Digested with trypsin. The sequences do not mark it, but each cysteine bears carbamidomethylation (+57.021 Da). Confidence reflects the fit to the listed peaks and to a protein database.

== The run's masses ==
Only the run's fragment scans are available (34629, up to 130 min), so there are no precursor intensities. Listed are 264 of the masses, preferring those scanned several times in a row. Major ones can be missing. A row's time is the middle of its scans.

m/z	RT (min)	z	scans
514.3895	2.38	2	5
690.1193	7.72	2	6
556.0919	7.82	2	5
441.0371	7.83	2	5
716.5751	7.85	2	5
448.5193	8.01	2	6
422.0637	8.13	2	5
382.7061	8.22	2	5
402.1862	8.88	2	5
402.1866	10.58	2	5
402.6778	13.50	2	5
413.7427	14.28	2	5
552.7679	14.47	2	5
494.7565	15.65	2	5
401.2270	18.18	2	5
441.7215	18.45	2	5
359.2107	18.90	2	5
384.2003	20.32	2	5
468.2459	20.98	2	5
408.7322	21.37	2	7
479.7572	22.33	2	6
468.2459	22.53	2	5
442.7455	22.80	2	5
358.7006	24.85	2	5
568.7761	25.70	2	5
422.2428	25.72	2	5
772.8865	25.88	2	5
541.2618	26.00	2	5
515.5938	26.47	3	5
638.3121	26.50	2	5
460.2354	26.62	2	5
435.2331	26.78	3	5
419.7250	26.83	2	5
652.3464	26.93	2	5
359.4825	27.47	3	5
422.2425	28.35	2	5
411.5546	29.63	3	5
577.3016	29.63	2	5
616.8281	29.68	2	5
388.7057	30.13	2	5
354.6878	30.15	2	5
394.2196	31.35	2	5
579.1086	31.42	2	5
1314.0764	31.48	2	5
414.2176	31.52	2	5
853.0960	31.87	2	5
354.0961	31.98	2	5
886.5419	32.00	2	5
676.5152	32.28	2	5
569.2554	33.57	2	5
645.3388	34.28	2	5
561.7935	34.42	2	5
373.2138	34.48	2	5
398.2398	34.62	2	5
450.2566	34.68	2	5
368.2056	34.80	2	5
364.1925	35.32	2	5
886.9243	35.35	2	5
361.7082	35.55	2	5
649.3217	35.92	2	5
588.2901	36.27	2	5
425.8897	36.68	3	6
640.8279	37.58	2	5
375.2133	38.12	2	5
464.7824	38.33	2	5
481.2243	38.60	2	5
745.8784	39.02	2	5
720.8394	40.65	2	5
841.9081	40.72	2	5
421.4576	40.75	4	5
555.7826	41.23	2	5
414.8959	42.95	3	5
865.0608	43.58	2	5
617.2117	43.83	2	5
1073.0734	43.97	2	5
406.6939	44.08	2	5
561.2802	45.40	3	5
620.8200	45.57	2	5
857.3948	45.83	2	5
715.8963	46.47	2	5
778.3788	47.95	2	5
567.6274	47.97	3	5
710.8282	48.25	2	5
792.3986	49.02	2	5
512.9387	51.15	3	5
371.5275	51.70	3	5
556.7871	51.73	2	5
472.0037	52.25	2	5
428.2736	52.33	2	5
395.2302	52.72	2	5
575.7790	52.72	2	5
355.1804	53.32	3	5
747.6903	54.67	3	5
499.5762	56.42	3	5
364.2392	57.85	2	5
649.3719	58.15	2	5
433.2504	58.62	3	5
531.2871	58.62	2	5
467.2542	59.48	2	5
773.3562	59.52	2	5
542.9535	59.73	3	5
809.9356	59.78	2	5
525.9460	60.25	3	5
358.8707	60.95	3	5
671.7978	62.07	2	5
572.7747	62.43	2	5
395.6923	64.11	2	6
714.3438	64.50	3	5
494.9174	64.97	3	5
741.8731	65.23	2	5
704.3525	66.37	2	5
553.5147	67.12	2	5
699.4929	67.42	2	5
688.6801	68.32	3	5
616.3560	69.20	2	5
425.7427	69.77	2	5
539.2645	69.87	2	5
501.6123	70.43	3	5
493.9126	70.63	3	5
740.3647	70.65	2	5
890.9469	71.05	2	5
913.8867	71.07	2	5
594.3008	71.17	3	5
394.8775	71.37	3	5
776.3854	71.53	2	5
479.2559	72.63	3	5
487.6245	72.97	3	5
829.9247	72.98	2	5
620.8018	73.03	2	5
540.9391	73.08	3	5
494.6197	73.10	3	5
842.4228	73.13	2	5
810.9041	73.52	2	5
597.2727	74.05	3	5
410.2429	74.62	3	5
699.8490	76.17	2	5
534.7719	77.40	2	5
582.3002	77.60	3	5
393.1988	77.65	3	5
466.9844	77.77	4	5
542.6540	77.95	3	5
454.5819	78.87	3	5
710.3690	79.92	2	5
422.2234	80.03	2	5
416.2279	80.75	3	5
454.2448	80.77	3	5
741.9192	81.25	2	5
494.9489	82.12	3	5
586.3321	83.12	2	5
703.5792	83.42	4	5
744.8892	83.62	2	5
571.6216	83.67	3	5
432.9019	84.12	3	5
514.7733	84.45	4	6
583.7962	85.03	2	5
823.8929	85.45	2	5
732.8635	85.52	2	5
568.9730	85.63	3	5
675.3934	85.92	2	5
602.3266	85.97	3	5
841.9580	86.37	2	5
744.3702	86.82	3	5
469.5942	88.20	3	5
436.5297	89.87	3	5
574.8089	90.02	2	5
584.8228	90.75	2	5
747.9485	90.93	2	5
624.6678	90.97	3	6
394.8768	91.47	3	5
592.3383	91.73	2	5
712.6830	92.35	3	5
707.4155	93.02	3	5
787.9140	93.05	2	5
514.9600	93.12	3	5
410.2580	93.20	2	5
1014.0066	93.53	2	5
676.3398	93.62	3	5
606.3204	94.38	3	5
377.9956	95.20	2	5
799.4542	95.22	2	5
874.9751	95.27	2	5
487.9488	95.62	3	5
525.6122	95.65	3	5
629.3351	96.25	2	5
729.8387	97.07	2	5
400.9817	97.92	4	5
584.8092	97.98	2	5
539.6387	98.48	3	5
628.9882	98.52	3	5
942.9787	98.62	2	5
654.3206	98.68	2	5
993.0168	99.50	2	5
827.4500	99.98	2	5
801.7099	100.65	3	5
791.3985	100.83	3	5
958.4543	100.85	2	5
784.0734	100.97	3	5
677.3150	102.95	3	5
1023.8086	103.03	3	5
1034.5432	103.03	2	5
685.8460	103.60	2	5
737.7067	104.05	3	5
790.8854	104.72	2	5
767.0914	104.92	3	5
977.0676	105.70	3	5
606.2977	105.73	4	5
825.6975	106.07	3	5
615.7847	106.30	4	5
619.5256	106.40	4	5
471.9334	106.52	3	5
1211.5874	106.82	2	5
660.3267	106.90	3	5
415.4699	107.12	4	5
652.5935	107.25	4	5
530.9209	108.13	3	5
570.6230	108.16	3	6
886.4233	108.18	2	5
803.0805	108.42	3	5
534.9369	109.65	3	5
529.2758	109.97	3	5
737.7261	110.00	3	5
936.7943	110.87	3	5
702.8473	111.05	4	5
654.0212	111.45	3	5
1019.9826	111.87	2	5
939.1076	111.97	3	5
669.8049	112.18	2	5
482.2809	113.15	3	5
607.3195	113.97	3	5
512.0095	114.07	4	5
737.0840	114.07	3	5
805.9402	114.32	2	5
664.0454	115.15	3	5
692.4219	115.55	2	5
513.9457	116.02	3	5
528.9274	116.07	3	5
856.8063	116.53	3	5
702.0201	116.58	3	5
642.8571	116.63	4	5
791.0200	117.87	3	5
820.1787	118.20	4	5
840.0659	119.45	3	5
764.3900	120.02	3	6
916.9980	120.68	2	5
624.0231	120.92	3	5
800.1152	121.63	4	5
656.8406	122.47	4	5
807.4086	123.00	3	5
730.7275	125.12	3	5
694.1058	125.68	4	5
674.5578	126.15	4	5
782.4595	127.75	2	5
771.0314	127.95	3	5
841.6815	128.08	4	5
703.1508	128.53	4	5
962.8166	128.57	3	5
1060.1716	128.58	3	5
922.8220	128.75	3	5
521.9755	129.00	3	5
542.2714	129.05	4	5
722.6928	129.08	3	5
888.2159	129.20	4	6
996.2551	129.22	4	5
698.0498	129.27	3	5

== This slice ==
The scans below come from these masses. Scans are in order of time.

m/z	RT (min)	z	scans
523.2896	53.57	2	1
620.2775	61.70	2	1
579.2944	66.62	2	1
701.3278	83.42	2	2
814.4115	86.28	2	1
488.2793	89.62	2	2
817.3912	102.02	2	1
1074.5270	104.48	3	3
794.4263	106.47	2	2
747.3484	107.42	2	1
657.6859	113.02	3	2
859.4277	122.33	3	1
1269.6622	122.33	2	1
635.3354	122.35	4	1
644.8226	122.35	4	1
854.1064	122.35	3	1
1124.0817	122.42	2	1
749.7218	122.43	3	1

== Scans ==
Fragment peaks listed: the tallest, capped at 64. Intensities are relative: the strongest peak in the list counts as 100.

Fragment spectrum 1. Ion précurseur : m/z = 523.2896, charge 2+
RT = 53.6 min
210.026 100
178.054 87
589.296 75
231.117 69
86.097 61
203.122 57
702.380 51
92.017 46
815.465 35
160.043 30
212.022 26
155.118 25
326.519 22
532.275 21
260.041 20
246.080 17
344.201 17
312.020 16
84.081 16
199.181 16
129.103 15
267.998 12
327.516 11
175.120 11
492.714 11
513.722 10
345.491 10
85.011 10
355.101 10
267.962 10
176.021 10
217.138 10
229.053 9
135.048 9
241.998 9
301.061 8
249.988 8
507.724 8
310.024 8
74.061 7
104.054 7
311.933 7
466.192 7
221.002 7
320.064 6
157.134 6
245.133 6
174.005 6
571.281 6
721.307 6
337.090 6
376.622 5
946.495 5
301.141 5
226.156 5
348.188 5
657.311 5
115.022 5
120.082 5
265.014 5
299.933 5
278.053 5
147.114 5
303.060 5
Candidates:
- VMIIGPSGSGK (99%)
Peak identities: 589.296 is y7+, 231.117 is b2+, 86.097 is imm. L/I, 203.122 is a2+, 702.380 is y8+, 815.465 is y9+, 532.275 is y6+, 344.201 is b3+, 84.081 is imm. K-NH3, 129.103 is y1-H2O+, 104.054 is imm. M, 571.281 is y7-H2O+, 348.188 is y4+, 147.114 is y1+

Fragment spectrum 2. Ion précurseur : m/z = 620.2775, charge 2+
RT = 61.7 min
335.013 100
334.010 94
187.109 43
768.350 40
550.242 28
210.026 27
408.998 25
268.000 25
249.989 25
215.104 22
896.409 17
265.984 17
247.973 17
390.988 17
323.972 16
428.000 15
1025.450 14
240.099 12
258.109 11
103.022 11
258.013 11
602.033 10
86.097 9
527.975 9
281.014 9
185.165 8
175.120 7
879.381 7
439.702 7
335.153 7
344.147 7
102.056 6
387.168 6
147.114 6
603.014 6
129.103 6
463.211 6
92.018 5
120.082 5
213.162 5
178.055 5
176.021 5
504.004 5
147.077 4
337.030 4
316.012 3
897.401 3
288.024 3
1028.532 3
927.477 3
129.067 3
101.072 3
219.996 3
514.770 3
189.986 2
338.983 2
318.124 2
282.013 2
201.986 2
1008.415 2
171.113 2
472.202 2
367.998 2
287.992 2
Candidates:
- DVEQFASQCR (99%)
Peak identities: 187.109 is a2+, 768.350 is y6+, 550.242 is y4+, 215.104 is b2+, 896.409 is y7+, 1025.450 is y8+, 175.120 is y1+, 879.381 is y7-NH3+, 439.702 is y7-H2O++, 335.153 is y2+, 344.147 is b3+, 102.056 is imm. E, 463.211 is y3+, 120.082 is imm. F, 101.072 is imm. Q, 318.124 is y2-NH3+, 1008.415 is y8-NH3+, 472.202 is b4+

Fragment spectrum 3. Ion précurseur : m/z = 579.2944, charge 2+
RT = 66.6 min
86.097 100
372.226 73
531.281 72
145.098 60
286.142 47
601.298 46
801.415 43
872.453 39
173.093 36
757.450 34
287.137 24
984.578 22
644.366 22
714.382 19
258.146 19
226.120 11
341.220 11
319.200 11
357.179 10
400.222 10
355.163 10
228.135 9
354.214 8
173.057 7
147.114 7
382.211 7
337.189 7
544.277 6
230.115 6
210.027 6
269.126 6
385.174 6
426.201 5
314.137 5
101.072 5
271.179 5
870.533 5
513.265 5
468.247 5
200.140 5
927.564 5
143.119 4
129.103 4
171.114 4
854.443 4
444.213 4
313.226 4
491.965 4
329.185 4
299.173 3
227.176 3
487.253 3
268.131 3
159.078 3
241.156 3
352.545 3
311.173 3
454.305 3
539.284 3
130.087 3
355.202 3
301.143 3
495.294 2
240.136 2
Candidates:
- DGLASLGGDPQK (99%)
Peak identities: 86.097 is imm. L/I, 372.226 is y3+, 286.142 is b3+, 601.298 is y6+, 801.415 is y8+, 872.453 is y9+, 714.382 is y7+, 258.146 is a3+, 226.120 is PQ internal, 357.179 is b4+, 228.135 is LGG internal, 354.214 is y3-H2O+, 173.057 is b2+, 147.114 is y1+, 544.277 is y5+, 426.201 is b5-H2O+, 101.072 is imm. Q, 513.265 is y11-NH3++, 143.119 is GL-CO internal, 129.103 is y1-H2O+, 171.114 is GL internal, 854.443 is y9-H2O+, 444.213 is b5+, 329.185 is a4+, 487.253 is y4+, 268.131 is b3-H2O+, 159.078 is AS internal, 539.284 is b6-H2O+, 130.087 is y1-NH3+, 355.202 is y3-NH3+

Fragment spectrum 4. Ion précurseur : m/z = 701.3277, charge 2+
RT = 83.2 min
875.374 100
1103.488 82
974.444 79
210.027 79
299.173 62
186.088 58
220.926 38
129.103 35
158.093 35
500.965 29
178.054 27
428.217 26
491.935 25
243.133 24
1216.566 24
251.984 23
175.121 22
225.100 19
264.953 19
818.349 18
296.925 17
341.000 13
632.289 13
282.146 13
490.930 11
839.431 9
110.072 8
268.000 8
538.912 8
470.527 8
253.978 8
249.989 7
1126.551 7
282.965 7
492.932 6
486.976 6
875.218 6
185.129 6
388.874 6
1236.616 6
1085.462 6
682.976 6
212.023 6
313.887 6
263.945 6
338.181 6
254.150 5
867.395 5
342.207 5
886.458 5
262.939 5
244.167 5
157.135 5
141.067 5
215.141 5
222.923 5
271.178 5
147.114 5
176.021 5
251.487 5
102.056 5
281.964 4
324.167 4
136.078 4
Candidates:
- NALEVGGEYMYR (99%)
Peak identities: 875.374 is y7+, 1103.488 is y9+, 974.444 is y8+, 299.173 is b3+, 186.088 is b2+, 158.093 is a2+, 428.217 is b4+, 243.133 is LE internal, 1216.566 is y10+, 175.121 is y1+, 818.349 is y6+, 632.289 is y4+, 282.146 is b3-NH3+, 185.129 is AL internal, 338.181 is y2+, 342.207 is LEV internal, 157.135 is AL-CO internal, 215.141 is LE-CO internal, 271.178 is a3+, 102.056 is imm. E, 136.078 is imm. Y

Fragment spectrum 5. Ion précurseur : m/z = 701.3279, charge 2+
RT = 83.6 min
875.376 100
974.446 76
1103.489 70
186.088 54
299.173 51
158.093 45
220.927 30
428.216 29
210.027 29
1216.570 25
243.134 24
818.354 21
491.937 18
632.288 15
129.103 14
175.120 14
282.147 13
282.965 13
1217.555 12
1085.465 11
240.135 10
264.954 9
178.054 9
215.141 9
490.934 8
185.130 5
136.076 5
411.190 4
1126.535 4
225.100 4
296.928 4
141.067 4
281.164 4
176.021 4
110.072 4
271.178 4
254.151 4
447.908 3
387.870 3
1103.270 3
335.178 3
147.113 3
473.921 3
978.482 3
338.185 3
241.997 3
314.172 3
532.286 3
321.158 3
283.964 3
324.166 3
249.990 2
Same precursor as scan 4 and at about the same time. Shared peaks include that scan's y1+, y2+, y4+, y6+, y7+, y8+, y9+ and y10+.
Candidates:
- NALEVGGEYMYR (99%)
Peak identities: 875.376 is y7+, 974.446 is y8+, 1103.489 is y9+, 186.088 is b2+, 299.173 is b3+, 158.093 is a2+, 428.216 is b4+, 1216.570 is y10+, 243.134 is LE internal, 818.354 is y6+, 632.288 is y4+, 175.120 is y1+, 282.147 is b3-NH3+, 215.141 is LE-CO internal, 185.130 is AL internal, 136.076 is imm. Y, 411.190 is b4-NH3+, 281.164 is b3-H2O+, 271.178 is a3+, 338.185 is y2+, 314.172 is ALE internal, 321.158 is y2-NH3+

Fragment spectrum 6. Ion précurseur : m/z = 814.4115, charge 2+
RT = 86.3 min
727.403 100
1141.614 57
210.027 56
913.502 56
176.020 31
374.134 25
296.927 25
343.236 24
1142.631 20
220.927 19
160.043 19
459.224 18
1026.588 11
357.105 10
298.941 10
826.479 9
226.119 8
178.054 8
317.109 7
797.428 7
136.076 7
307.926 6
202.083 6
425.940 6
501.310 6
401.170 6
Candidates:
- SNDGIDISVPEGTPVK (99%)
Peak identities: 727.403 is y7+, 1141.614 is y11+, 913.502 is y9+, 374.134 is b4+, 343.236 is y3+, 1026.588 is y10+, 357.105 is b4-NH3+, 826.479 is y8+, 317.109 is b3+, 202.083 is b2+, 501.310 is y5+, 401.170 is DGID internal

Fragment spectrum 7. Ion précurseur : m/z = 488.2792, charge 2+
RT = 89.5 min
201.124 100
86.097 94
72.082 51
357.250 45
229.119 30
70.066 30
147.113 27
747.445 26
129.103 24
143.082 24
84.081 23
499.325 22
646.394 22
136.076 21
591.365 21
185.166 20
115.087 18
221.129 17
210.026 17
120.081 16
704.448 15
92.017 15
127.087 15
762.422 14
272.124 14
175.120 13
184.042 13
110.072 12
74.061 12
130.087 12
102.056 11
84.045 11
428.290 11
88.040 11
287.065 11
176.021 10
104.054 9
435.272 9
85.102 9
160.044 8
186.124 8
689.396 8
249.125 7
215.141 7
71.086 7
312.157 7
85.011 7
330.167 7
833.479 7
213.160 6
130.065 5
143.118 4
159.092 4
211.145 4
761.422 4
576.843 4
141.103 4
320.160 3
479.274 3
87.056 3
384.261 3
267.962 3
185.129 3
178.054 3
Candidates:
- DLTFAAPLK (99%)
Peak identities: 201.124 is a2+, 86.097 is imm. L/I, 357.250 is y3+, 229.119 is b2+, 70.066 is imm. P, 147.113 is y1+, 747.445 is y7+, 129.103 is y1-H2O+, 143.082 is AA internal, 84.081 is imm. K-NH3, 499.325 is y5+, 646.394 is y6+, 115.087 is AA-CO internal, 221.129 is TF-CO internal, 120.081 is imm. F, 74.061 is imm. T, 130.087 is y1-NH3+, 428.290 is y4+, 88.040 is a1+, 249.125 is TF internal, 215.141 is LT internal, 312.157 is b3-H2O+, 330.167 is b3+, 211.145 is PL internal, 320.160 is TFA internal, 479.274 is precursor-H2O++

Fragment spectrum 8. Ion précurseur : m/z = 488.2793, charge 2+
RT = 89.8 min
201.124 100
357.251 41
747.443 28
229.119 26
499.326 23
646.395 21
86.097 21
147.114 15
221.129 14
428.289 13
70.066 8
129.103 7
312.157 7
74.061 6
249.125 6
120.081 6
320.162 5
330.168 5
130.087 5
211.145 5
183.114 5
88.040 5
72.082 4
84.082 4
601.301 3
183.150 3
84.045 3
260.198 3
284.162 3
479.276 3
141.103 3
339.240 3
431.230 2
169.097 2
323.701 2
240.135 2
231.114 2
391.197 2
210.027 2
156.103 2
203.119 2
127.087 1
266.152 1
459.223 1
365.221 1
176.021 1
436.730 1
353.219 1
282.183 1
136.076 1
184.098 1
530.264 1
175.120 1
The same precursor as scan 7 and at about the same time. Shared peaks include scan 7's b2+, b3+, y1+, y3+, y4+, y5+, y6+ and y7+.
Candidates:
- DLTFAAPLK (99%)
Peak identities: 201.124 is a2+, 357.251 is y3+, 747.443 is y7+, 229.119 is b2+, 499.326 is y5+, 646.395 is y6+, 86.097 is imm. L/I, 147.114 is y1+, 221.129 is TF-CO internal, 428.289 is y4+, 70.066 is imm. P, 129.103 is y1-H2O+, 312.157 is b3-H2O+, 74.061 is imm. T, 249.125 is TF internal, 120.081 is imm. F, 320.162 is TFA internal, 330.168 is b3+, 130.087 is y1-NH3+, 211.145 is PL internal, 88.040 is a1+, 84.082 is imm. K-NH3, 601.301 is b6-H2O+, 183.150 is PL-CO internal, 260.198 is y2+, 479.276 is precursor-H2O++, 141.103 is AP-CO internal, 339.240 is y3-H2O+, 169.097 is AP internal, 323.701 is y6++, 240.135 is AAP internal, 231.114 is TF-H2O internal, 391.197 is TFAA internal, 459.223 is b4-H2O+, 365.221 is y7-H2O++, 353.219 is AAPL internal, 282.183 is APL internal, 530.264 is b5-H2O+

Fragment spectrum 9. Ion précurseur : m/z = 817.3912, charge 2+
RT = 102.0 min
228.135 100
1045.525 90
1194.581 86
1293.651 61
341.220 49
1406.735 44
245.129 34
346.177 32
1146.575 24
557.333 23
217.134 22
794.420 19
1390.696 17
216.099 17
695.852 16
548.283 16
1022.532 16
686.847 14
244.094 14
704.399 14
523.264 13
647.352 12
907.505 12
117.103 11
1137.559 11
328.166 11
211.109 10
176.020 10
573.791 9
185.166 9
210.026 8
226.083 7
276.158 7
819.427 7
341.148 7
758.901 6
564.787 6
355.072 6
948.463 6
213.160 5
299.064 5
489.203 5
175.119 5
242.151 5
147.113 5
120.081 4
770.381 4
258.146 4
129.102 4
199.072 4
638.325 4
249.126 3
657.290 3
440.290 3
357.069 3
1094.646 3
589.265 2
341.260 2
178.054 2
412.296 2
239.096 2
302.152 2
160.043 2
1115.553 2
Candidates:
- NEPFTPEDFPAIEK (99%)
Peak identities: 1045.525 is y9+, 1293.651 is y11+, 346.177 is PFT internal, 1146.575 is y10+, 557.333 is y5+, 1390.696 is y12+, 216.099 is a2+, 695.852 is y12++, 686.847 is y12-H2O++, 244.094 is b2+, 704.399 is y6+, 523.264 is y9++, 328.166 is PFT-H2O internal, 573.791 is y10++, 226.083 is b2-H2O+, 276.158 is y2+, 819.427 is y7+, 341.148 is b3+, 564.787 is y10-H2O++, 948.463 is y8+, 489.203 is PEDF internal, 147.113 is y1+, 120.081 is imm. F, 258.146 is y2-H2O+, 129.102 is y1-H2O+, 638.325 is y11-H2O++, 657.290 is PEDFPA internal, 589.265 is b5+
Further peaks fit a co-eluting peptide: VQLVGDDLFVTNSAR (2+, m/z 817.43): 175.119 is y1+, 228.135 is b2+, 341.220 is b3+, 440.290 is b4+, 548.283 is y5+, 647.352 is y6+, 794.420 is y7+, 907.505 is y8+, 1022.532 is y9+, 1137.559 is y10+, 1194.581 is y11+, 1406.735 is y13+

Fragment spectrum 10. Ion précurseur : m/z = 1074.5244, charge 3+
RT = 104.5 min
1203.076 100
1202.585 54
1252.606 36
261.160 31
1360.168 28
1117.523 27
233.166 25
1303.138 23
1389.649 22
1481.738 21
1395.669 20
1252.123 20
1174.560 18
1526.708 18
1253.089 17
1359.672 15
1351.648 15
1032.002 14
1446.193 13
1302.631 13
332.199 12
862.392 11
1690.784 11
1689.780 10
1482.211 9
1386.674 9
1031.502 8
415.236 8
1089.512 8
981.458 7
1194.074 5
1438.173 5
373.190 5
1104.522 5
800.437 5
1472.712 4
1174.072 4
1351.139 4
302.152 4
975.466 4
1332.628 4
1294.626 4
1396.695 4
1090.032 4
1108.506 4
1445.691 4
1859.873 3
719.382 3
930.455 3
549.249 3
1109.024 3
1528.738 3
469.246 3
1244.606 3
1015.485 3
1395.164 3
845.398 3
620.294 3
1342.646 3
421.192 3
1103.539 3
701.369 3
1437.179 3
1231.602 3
Candidates:
- LFATANTVGLGDTTGLYHGTQQINQAQMDR (98%)
Peak identities: 1203.076 is y22++ iso1, 1202.585 is y22++, 261.160 is b2+, 1360.168 is y25++ iso1, 1117.523 is y20++, 233.166 is a2+, 1303.138 is y24++ iso1, 1389.649 is y12+, 1252.123 is y23++, 1526.708 is y13+, 1359.672 is y25++, 1032.002 is y18++ iso1, 1302.631 is y24++, 332.199 is b3+, 862.392 is y7+, 1690.784 is y14+ iso1, 1689.780 is y14+, 1386.674 is y26-NH3++, 1031.502 is y18++, 415.236 is b4-H2O+, 1194.074 is y22-NH3++, 800.437 is b8-H2O+, 1472.712 is y28-NH3++, 1174.072 is y21++, 1351.139 is y25-NH3++, 975.466 is y8+, 1332.628 is y11+, 1108.506 is y20-H2O++, 1445.691 is y27++, 1859.873 is y16+, 719.382 is b7+, 930.455 is y16++, 549.249 is y4+, 1109.024 is y20-NH3++, 1244.606 is b13-NH3+, 1395.164 is y26++, 845.398 is y14++, 620.294 is y5+, 421.192 is y3+, 1103.539 is y9+, 701.369 is b7-H2O+, 1437.179 is y27-NH3++, 1231.602 is y10+

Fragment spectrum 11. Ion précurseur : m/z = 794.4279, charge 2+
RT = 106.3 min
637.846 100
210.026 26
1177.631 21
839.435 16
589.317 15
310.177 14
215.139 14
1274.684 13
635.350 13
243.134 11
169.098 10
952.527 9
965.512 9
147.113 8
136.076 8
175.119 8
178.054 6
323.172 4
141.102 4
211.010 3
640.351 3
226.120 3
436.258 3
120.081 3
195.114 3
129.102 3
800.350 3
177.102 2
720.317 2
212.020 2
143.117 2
Candidates:
- EIAPPQIGFPVEYK (50%)
- ELAPPQIGFPVEYK (50%)
Leucine and isoleucine cannot be told apart here.
Peak identities, taking the likeliest candidate: 637.846 is y11++, 1177.631 is y10+, 839.435 is y7+, 589.317 is y10++, 310.177 is y2+, 215.139 is a2+, 1274.684 is y11+, 635.350 is y5+, 243.134 is b2+, 169.098 is AP internal, 952.527 is y8+, 147.113 is y1+, 136.076 is imm. Y, 323.172 is PPQ internal, 141.102 is AP-CO internal, 640.351 is PPQIGF internal, 226.120 is PQ internal, 436.258 is PPQI internal, 120.081 is imm. F, 195.114 is PP internal, 129.102 is y1-H2O+

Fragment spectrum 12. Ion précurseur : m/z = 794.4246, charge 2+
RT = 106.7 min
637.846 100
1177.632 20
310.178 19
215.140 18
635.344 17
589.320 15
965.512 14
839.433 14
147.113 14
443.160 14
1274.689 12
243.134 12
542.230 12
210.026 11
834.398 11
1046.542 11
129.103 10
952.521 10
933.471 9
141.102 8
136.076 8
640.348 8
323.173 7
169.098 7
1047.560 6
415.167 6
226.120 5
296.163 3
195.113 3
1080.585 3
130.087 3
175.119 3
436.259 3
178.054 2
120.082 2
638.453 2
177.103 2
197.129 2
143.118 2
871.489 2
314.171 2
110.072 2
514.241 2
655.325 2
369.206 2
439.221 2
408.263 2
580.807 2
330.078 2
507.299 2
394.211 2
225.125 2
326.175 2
Candidates:
- EIAPPQIGFPVEYK (50%)
- ELAPPQIGFPVEYK (50%)
Leucine and isoleucine cannot be told apart here.
Peak identities, taking the likeliest candidate: 637.846 is y11++, 1177.632 is y10+, 310.178 is y2+, 215.140 is a2+, 635.344 is y5+, 589.320 is y10++, 839.433 is y7+, 147.113 is y1+, 1274.689 is y11+, 243.134 is b2+, 129.103 is y1-H2O+, 952.521 is y8+, 141.102 is AP-CO internal, 136.076 is imm. Y, 640.348 is PPQIGF internal, 323.173 is PPQ internal, 169.098 is AP internal, 226.120 is PQ internal, 296.163 is b3-H2O+, 195.113 is PP internal, 1080.585 is y9+, 130.087 is y1-NH3+, 436.259 is PPQI internal, 120.082 is imm. F, 197.129 is PV internal, 314.171 is b3+, 439.221 is y3+, 580.807 is y10-NH3++, 394.211 is APPQ internal, 225.125 is b2-H2O+, 326.175 is PVE internal

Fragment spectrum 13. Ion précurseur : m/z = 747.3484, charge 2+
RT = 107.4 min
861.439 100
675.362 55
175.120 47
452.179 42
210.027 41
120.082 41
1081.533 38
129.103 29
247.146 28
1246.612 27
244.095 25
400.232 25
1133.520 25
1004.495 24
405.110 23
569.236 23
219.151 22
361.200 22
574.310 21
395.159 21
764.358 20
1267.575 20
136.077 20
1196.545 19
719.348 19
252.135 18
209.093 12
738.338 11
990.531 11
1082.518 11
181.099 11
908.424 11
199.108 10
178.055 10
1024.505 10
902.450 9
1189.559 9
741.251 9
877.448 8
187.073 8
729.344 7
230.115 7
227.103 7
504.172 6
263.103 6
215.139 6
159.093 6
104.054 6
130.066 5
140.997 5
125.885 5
Candidates:
- EPADGYWTNVWR (90%)
Peak identities: 861.439 is y6+, 675.362 is y5+, 175.120 is y1+, 452.179 is b5-H2O+, 1081.533 is y8+, 244.095 is ADG internal, 361.200 is y2+, 574.310 is y4+, 395.159 is b4-H2O+, 1267.575 is y10+, 136.077 is imm. Y, 1196.545 is y9+, 209.093 is b2-H2O+, 738.338 is precursor-H2O++, 199.108 is a2+, 1024.505 is y7+, 187.073 is AD internal, 227.103 is b2+, 159.093 is imm. W

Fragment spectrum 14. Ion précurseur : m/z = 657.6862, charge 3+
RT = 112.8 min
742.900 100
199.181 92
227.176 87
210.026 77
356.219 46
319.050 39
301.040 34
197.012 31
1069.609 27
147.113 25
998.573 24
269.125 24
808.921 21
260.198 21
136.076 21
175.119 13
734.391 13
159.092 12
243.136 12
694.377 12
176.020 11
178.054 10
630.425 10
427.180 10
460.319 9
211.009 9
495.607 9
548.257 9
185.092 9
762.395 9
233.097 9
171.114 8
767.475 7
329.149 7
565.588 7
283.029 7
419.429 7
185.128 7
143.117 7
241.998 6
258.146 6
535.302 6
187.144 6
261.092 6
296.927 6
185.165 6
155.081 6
Candidates:
- LLEMPGNFAGSSHGISILK (99%)
Peak identities: 742.900 is y15++, 199.181 is a2+, 227.176 is b2+, 356.219 is b3+, 1069.609 is y11+, 147.113 is y1+, 998.573 is y10+, 269.125 is PGN internal, 260.198 is y2+, 734.391 is y15-NH3++, 243.136 is LE internal, 694.377 is y14++, 630.425 is y6+, 460.319 is y4+, 233.097 is EM-CO internal, 171.114 is GI internal, 767.475 is y7+, 143.117 is GI-CO internal, 258.146 is GIS internal, 535.302 is y11++, 187.144 is y3++, 261.092 is EM internal, 155.081 is PG internal

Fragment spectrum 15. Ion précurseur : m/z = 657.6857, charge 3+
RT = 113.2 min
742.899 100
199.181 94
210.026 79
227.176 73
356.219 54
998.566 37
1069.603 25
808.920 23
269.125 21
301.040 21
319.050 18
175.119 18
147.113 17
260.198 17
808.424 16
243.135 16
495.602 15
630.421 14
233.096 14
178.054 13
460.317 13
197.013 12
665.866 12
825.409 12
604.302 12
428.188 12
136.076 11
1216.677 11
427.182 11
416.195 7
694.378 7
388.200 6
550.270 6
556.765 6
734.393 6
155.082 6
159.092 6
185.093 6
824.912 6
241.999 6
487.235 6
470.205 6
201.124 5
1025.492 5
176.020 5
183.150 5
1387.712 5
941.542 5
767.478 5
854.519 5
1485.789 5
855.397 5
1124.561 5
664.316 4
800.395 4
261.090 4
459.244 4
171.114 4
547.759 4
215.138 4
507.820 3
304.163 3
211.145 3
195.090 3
Same precursor as scan 14 and at about the same time. Shared peaks include scan 14's y2+, y4+, y6+, y7+, y10+, y11+, y14++ and y15++.
Candidates:
- LLEMPGNFAGSSHGISILK (99%)
Peak identities: 742.899 is y15++, 199.181 is a2+, 227.176 is b2+, 356.219 is b3+, 998.566 is y10+, 1069.603 is y11+, 808.920 is y16++ iso1, 269.125 is PGN internal, 147.113 is y1+, 260.198 is y2+, 808.424 is y16++, 243.135 is LE internal, 630.421 is y6+, 233.096 is EM-CO internal, 460.317 is y4+, 665.866 is y13++, 1216.677 is y12+, 416.195 is PGNF internal, 694.378 is y14++, 734.393 is y15-NH3++, 155.082 is PG internal, 487.235 is PGNFA internal, 201.124 is IS internal, 1387.712 is y14+, 941.542 is y9+, 767.478 is y7+, 854.519 is y8+, 261.090 is EM internal, 171.114 is GI internal, 215.138 is LE-CO internal, 195.090 is HG internal

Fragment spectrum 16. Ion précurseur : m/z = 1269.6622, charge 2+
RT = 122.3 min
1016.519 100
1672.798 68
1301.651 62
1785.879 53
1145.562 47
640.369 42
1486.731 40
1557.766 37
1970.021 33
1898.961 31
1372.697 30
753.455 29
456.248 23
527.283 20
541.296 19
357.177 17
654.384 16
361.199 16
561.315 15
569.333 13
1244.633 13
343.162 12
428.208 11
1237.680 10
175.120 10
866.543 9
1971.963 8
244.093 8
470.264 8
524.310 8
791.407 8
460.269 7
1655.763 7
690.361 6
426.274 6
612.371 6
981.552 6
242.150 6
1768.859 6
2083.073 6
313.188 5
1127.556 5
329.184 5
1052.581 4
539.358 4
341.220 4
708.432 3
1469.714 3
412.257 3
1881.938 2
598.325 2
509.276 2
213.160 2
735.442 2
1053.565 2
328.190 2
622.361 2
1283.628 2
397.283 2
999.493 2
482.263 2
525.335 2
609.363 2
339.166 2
Candidates:
- VLDGAIALLDANAGVEPQTETVWR (99%)
Peak identities: 1016.519 is y8+, 1672.798 is y15+, 1301.651 is y11+, 1785.879 is y16+, 1145.562 is y9+, 640.369 is b7+, 1486.731 is y13+, 1557.766 is y14+, 1970.021 is y18+, 1898.961 is y17+, 1372.697 is y12+, 753.455 is b8+, 456.248 is b5+, 357.177 is LDGA internal, 361.199 is y2+, 561.315 is y4+, 569.333 is b6+, 1244.633 is y10+, 1237.680 is b13+, 175.120 is y1+, 866.543 is b9+, 244.093 is DGA internal, 791.407 is y6+, 460.269 is y3+, 1655.763 is y15-NH3+, 690.361 is y5+, 612.371 is a7+, 981.552 is b10+, 242.150 is GAI internal, 1768.859 is y16-NH3+, 2083.073 is y19+, 313.188 is GAIA internal, 1127.556 is y9-H2O+, 1469.714 is y13-NH3+, 1881.938 is y17-NH3+, 213.160 is b2+, 735.442 is b8-H2O+, 328.190 is b3+, 622.361 is b7-H2O+, 1283.628 is y11-H2O+, 999.493 is y8-NH3+

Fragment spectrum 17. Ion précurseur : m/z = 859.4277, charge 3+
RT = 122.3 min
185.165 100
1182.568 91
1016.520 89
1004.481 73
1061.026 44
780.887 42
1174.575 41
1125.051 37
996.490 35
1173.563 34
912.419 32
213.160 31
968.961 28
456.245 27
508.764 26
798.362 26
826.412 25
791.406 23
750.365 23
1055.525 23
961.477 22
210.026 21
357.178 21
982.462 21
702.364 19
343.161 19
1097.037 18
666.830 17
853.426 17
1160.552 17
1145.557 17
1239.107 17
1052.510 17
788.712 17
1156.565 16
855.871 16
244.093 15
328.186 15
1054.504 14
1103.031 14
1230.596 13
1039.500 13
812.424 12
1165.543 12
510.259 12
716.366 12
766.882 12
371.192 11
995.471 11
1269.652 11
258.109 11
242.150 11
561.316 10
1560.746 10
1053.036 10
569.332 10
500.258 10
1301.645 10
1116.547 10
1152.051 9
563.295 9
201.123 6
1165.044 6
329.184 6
Against scan 16, this peptide measures about 37.95 Da heavier. Recurring here: scan 16's b3+, b5+, b6+, y4+, y6+, y8+, y9+ and y11+.
Candidates:
- VLDGAIALLDANAGVEPQTETVWR with a calcium ion in place of two protons (+37.947 Da); the site is not settled (90%)
Peak identities: 185.165 is a2+, 1182.568 is y22++, 1016.520 is y8+, 1004.481 is y18++, 1061.026 is y19++, 1125.051 is y21++, 1173.563 is y22-H2O++, 912.419 is y16++, 213.160 is b2+, 968.961 is y17++, 456.245 is b5+, 508.764 is y8++, 826.412 is y23+++, 791.406 is y6+, 750.365 is y21+++, 357.178 is LDGA internal, 853.426 is precursor-H2O+++, 1145.557 is y9+, 1239.107 is y23++, 1052.510 is y19-NH3++, 788.712 is y22+++, 855.871 is y15++, 244.093 is DGA internal, 328.186 is b3+, 1230.596 is y23-NH3++, 995.471 is y18-H2O++, 242.150 is GAI internal, 561.316 is y4+, 569.332 is b6+, 1301.645 is y11+, 1116.547 is y21-NH3++, 201.123 is TV internal

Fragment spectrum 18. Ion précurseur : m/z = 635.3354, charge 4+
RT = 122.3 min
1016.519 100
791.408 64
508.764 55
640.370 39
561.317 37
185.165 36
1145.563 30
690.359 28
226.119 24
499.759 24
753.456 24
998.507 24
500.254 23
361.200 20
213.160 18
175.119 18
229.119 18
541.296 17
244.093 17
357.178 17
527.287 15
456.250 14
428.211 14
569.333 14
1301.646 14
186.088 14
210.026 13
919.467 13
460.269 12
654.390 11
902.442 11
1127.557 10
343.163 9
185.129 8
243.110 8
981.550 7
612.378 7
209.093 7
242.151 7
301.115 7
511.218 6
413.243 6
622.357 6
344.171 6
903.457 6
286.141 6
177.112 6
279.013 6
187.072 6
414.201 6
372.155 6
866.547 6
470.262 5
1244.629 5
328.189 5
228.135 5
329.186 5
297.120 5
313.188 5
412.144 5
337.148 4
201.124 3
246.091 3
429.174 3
The same neutral mass as scan 16, at another charge and at about the same time. The peaks in common include that scan's y3+, y4+, y5+, y6+, y8+, y9+, y10+ and y11+.
Candidates:
- VLDGAIALLDANAGVEPQTETVWR (99%)
Peak identities: 1016.519 is y8+, 791.408 is y6+, 508.764 is y8++, 640.370 is b7+, 561.317 is y4+, 185.165 is a2+, 1145.563 is y9+, 690.359 is y5+, 226.119 is PQ internal, 499.759 is y8-H2O++, 753.456 is b8+, 998.507 is y8-H2O+, 500.254 is y8-NH3++, 361.200 is y2+, 213.160 is b2+, 175.119 is y1+, 229.119 is LD internal, 244.093 is DGA internal, 357.178 is LDGA internal, 456.250 is b5+, 569.333 is b6+, 1301.646 is y11+, 186.088 is AN internal, 919.467 is y7+, 460.269 is y3+, 902.442 is y7-NH3+, 1127.557 is y9-H2O+, 185.129 is AI internal, 243.110 is NAG internal, 612.378 is a7+, 242.151 is GAI internal, 301.115 is DAN internal, 413.243 is ALLD internal, 622.357 is b7-H2O+, 344.171 is y2-NH3+, 286.141 is LDG internal, 187.072 is DA internal, 414.201 is LDAN internal, 372.155 is DANA internal, 1244.629 is y10+, 328.189 is b3+, 228.135 is AGV internal, 313.188 is GAIA internal, 201.124 is TV internal

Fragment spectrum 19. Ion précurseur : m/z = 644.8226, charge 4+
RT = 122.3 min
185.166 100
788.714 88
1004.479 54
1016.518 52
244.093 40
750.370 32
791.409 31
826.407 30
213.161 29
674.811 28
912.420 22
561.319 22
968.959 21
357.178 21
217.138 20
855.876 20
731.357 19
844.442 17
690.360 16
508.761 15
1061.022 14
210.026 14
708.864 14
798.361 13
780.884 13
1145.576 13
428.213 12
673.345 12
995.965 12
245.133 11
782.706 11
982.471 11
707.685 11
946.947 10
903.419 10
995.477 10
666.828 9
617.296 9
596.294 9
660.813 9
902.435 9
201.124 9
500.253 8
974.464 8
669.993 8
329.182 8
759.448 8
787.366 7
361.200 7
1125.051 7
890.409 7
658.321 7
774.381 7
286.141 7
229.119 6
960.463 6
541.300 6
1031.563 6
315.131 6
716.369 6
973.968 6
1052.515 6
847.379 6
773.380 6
Same neutral mass as scan 17, in a different charge state and at about the same time. Shared peaks include that scan's y8+, y8++, y15++, y16++, y17++, y18++, y19++ and y21++.
Candidates:
- VLDGAIALLDANAGVEPQTETVWR plus a calcium ion in place of two protons (+37.947 Da), site not determined (90%)
Peak identities: 185.166 is a2+, 1004.479 is y18++, 1016.518 is y8+, 244.093 is DGA internal, 791.409 is y6+, 213.161 is b2+, 912.420 is y16++, 561.319 is y4+, 968.959 is y17++, 357.178 is LDGA internal, 855.876 is y15++, 690.360 is y5+, 508.761 is y8++, 1061.022 is y19++, 995.965 is y18-NH3++, 903.419 is y16-H2O++, 995.477 is y18-H2O++, 902.435 is y7-NH3+, 201.124 is TV internal, 500.253 is y8-NH3++, 361.200 is y2+, 1125.051 is y21++, 774.381 is y6-NH3+, 286.141 is LDG internal, 229.119 is LD internal, 1052.515 is y19-NH3++

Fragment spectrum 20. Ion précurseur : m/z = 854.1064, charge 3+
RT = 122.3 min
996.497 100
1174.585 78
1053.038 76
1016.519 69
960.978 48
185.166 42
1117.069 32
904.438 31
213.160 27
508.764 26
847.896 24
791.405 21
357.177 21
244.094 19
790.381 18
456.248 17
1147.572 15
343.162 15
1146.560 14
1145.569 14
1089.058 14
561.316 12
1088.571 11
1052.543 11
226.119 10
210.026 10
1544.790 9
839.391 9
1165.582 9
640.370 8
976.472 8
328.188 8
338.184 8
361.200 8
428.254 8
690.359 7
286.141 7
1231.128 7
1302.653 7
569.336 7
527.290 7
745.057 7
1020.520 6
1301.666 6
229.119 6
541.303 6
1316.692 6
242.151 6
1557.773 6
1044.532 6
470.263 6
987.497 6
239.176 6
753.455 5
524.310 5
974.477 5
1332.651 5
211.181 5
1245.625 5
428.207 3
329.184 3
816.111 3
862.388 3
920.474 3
Relative to scan 18, the neutral mass is about 21.98 Da heavier. The peaks in common include scan 18's y2+, y4+, y5+, y6+, y8+, y8++, y9+ and y11+.
Candidates:
- VLDGAIALLDANAGVEPQTETVWR, carrying a sodium ion in place of a proton (+21.982 Da) at an undetermined site (90%)
Peak identities: 996.497 is y18++, 1174.585 is y22++, 1053.038 is y19++, 1016.519 is y8+, 960.978 is y17++, 185.166 is a2+, 1117.069 is y21++, 904.438 is y16++, 213.160 is b2+, 508.764 is y8++, 847.896 is y15++, 791.405 is y6+, 357.177 is LDGA internal, 244.094 is DGA internal, 456.248 is b5+, 1145.569 is y9+, 561.316 is y4+, 226.119 is PQ internal, 1544.790 is b16+, 1165.582 is y22-H2O++, 640.370 is b7+, 328.188 is b3+, 361.200 is y2+, 428.254 is a5+, 690.359 is y5+, 286.141 is LDG internal, 1231.128 is y23++, 569.336 is b6+, 1301.666 is y11+, 229.119 is LD internal, 1316.692 is b14+, 242.151 is GAI internal, 1557.773 is y14+, 1044.532 is y19-NH3++, 987.497 is y18-H2O++, 753.455 is b8+

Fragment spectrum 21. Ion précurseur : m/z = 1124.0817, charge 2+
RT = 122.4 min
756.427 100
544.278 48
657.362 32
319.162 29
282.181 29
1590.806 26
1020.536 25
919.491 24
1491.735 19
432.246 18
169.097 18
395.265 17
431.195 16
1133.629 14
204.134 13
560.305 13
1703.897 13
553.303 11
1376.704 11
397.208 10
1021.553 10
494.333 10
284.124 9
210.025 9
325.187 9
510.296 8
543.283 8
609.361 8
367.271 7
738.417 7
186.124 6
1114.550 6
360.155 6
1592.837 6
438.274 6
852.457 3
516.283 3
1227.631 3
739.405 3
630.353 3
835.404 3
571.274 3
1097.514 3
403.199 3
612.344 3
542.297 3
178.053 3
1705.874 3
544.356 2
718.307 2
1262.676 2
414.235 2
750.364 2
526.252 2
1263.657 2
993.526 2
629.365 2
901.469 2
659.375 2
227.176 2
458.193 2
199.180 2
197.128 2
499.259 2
Candidates:
- FDPALIVDNEITYPVQIN[+0.9840]GK (99%)
Peak identities: 756.427 is b7+, 544.278 is b5+, 657.362 is b6+, 319.162 is y3+, 282.181 is PAL internal, 1590.806 is y14+, 1020.536 is y9+, 919.491 is y8+, 1491.735 is b13+, 432.246 is y4+, 169.097 is PA internal, 395.265 is PALI internal, 431.195 is b4+, 1133.629 is y10+, 204.134 is y2+, 560.305 is y5+, 1703.897 is y15+, 553.303 is PVQIN[+0.9840] internal, 1376.704 is y12+, 397.208 is DPAL internal, 494.333 is PALIV internal, 284.124 is DPA internal, 325.187 is PVQ internal, 543.283 is y5-NH3+, 609.361 is PALIVD internal, 738.417 is b7-H2O+, 186.124 is y2-H2O+, 1114.550 is b10+, 360.155 is b3+, 438.274 is PVQI internal, 852.457 is y15++, 516.283 is a5+, 1227.631 is b11+, 739.405 is y7-NH3+, 1097.514 is b10-NH3+, 403.199 is a4+, 1262.676 is y11+, 414.235 is y4-H2O+, 629.365 is a6+, 659.375 is y6+, 227.176 is LI internal, 199.180 is LI-CO internal, 197.128 is PV internal

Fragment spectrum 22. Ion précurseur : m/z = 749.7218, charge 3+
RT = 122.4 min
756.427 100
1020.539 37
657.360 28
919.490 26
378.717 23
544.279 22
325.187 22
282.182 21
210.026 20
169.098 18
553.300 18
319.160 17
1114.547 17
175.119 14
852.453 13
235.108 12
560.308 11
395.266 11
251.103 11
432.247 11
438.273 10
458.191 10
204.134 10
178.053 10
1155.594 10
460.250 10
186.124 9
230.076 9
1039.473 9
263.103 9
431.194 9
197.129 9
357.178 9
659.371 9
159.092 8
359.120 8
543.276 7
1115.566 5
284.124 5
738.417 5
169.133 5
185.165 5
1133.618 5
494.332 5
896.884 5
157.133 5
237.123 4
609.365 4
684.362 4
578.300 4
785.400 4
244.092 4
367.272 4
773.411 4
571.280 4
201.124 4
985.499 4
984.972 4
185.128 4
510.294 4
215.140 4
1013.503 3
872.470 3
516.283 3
Same neutral mass as scan 21, in a different charge state and at about the same time. The peaks in common include that scan's y3+, y4+, y5+, y6+, y8+, y9+, y10+ and y15++.
Candidates:
- FDPALIVDNEITYPVQIN[+0.9840]GK (99%)
Peak identities: 756.427 is b7+, 1020.539 is y9+, 657.360 is b6+, 919.490 is y8+, 378.717 is y7++, 544.279 is b5+, 325.187 is PVQ internal, 282.182 is PAL internal, 169.098 is PA internal, 553.300 is PVQIN[+0.9840] internal, 319.160 is y3+, 1114.547 is b10+, 852.453 is y15++, 235.108 is a2+, 560.308 is y5+, 395.266 is PALI internal, 432.247 is y4+, 438.273 is PVQI internal, 458.191 is VDNE internal, 204.134 is y2+, 460.250 is y8++, 186.124 is y2-H2O+, 230.076 is DN internal, 263.103 is b2+, 431.194 is b4+, 197.129 is PV internal, 357.178 is NEI internal, 659.371 is y6+, 359.120 is DNE internal, 543.276 is y5-NH3+, 284.124 is DPA internal, 738.417 is b7-H2O+, 169.133 is PV-CO internal, 1133.618 is y10+, 494.332 is PALIV internal, 157.133 is AL-CO internal, 609.365 is PALIVD internal, 244.092 is NE internal, 985.499 is b9+, 185.128 is AL internal, 215.140 is IT internal, 516.283 is a5+

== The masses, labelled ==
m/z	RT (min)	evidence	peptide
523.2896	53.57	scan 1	VMIIGPSGSGK
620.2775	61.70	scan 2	DVEQFASQCR
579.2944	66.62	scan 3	DGLASLGGDPQK
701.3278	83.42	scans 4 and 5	NALEVGGEYMYR
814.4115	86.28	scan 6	SNDGIDISVPEGTPVK
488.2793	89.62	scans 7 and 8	DLTFAAPLK
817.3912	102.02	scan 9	NEPFTPEDFPAIEK
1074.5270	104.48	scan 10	LFATANTVGLGDTTGLYHGTQQINQAQMDR
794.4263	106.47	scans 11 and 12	EIAPPQIGFPVEYK (I or L uncertain)
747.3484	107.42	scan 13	EPADGYWTNVWR
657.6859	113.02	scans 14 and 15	LLEMPGNFAGSSHGISILK
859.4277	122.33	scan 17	VLDGAIALLDANAGVEPQTETVWR and a calcium ion in place of two protons (+37.947 Da), position not fixed by the fragments
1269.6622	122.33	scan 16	VLDGAIALLDANAGVEPQTETVWR
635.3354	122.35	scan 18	VLDGAIALLDANAGVEPQTETVWR
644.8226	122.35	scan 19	VLDGAIALLDANAGVEPQTETVWR plus a calcium ion in place of two protons (+37.947 Da), site not determined
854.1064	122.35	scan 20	VLDGAIALLDANAGVEPQTETVWR plus a sodium ion in place of a proton (+21.982 Da), site not determined
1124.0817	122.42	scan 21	FDPALIVDNEITYPVQIN[+0.9840]GK
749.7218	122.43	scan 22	FDPALIVDNEITYPVQIN[+0.9840]GK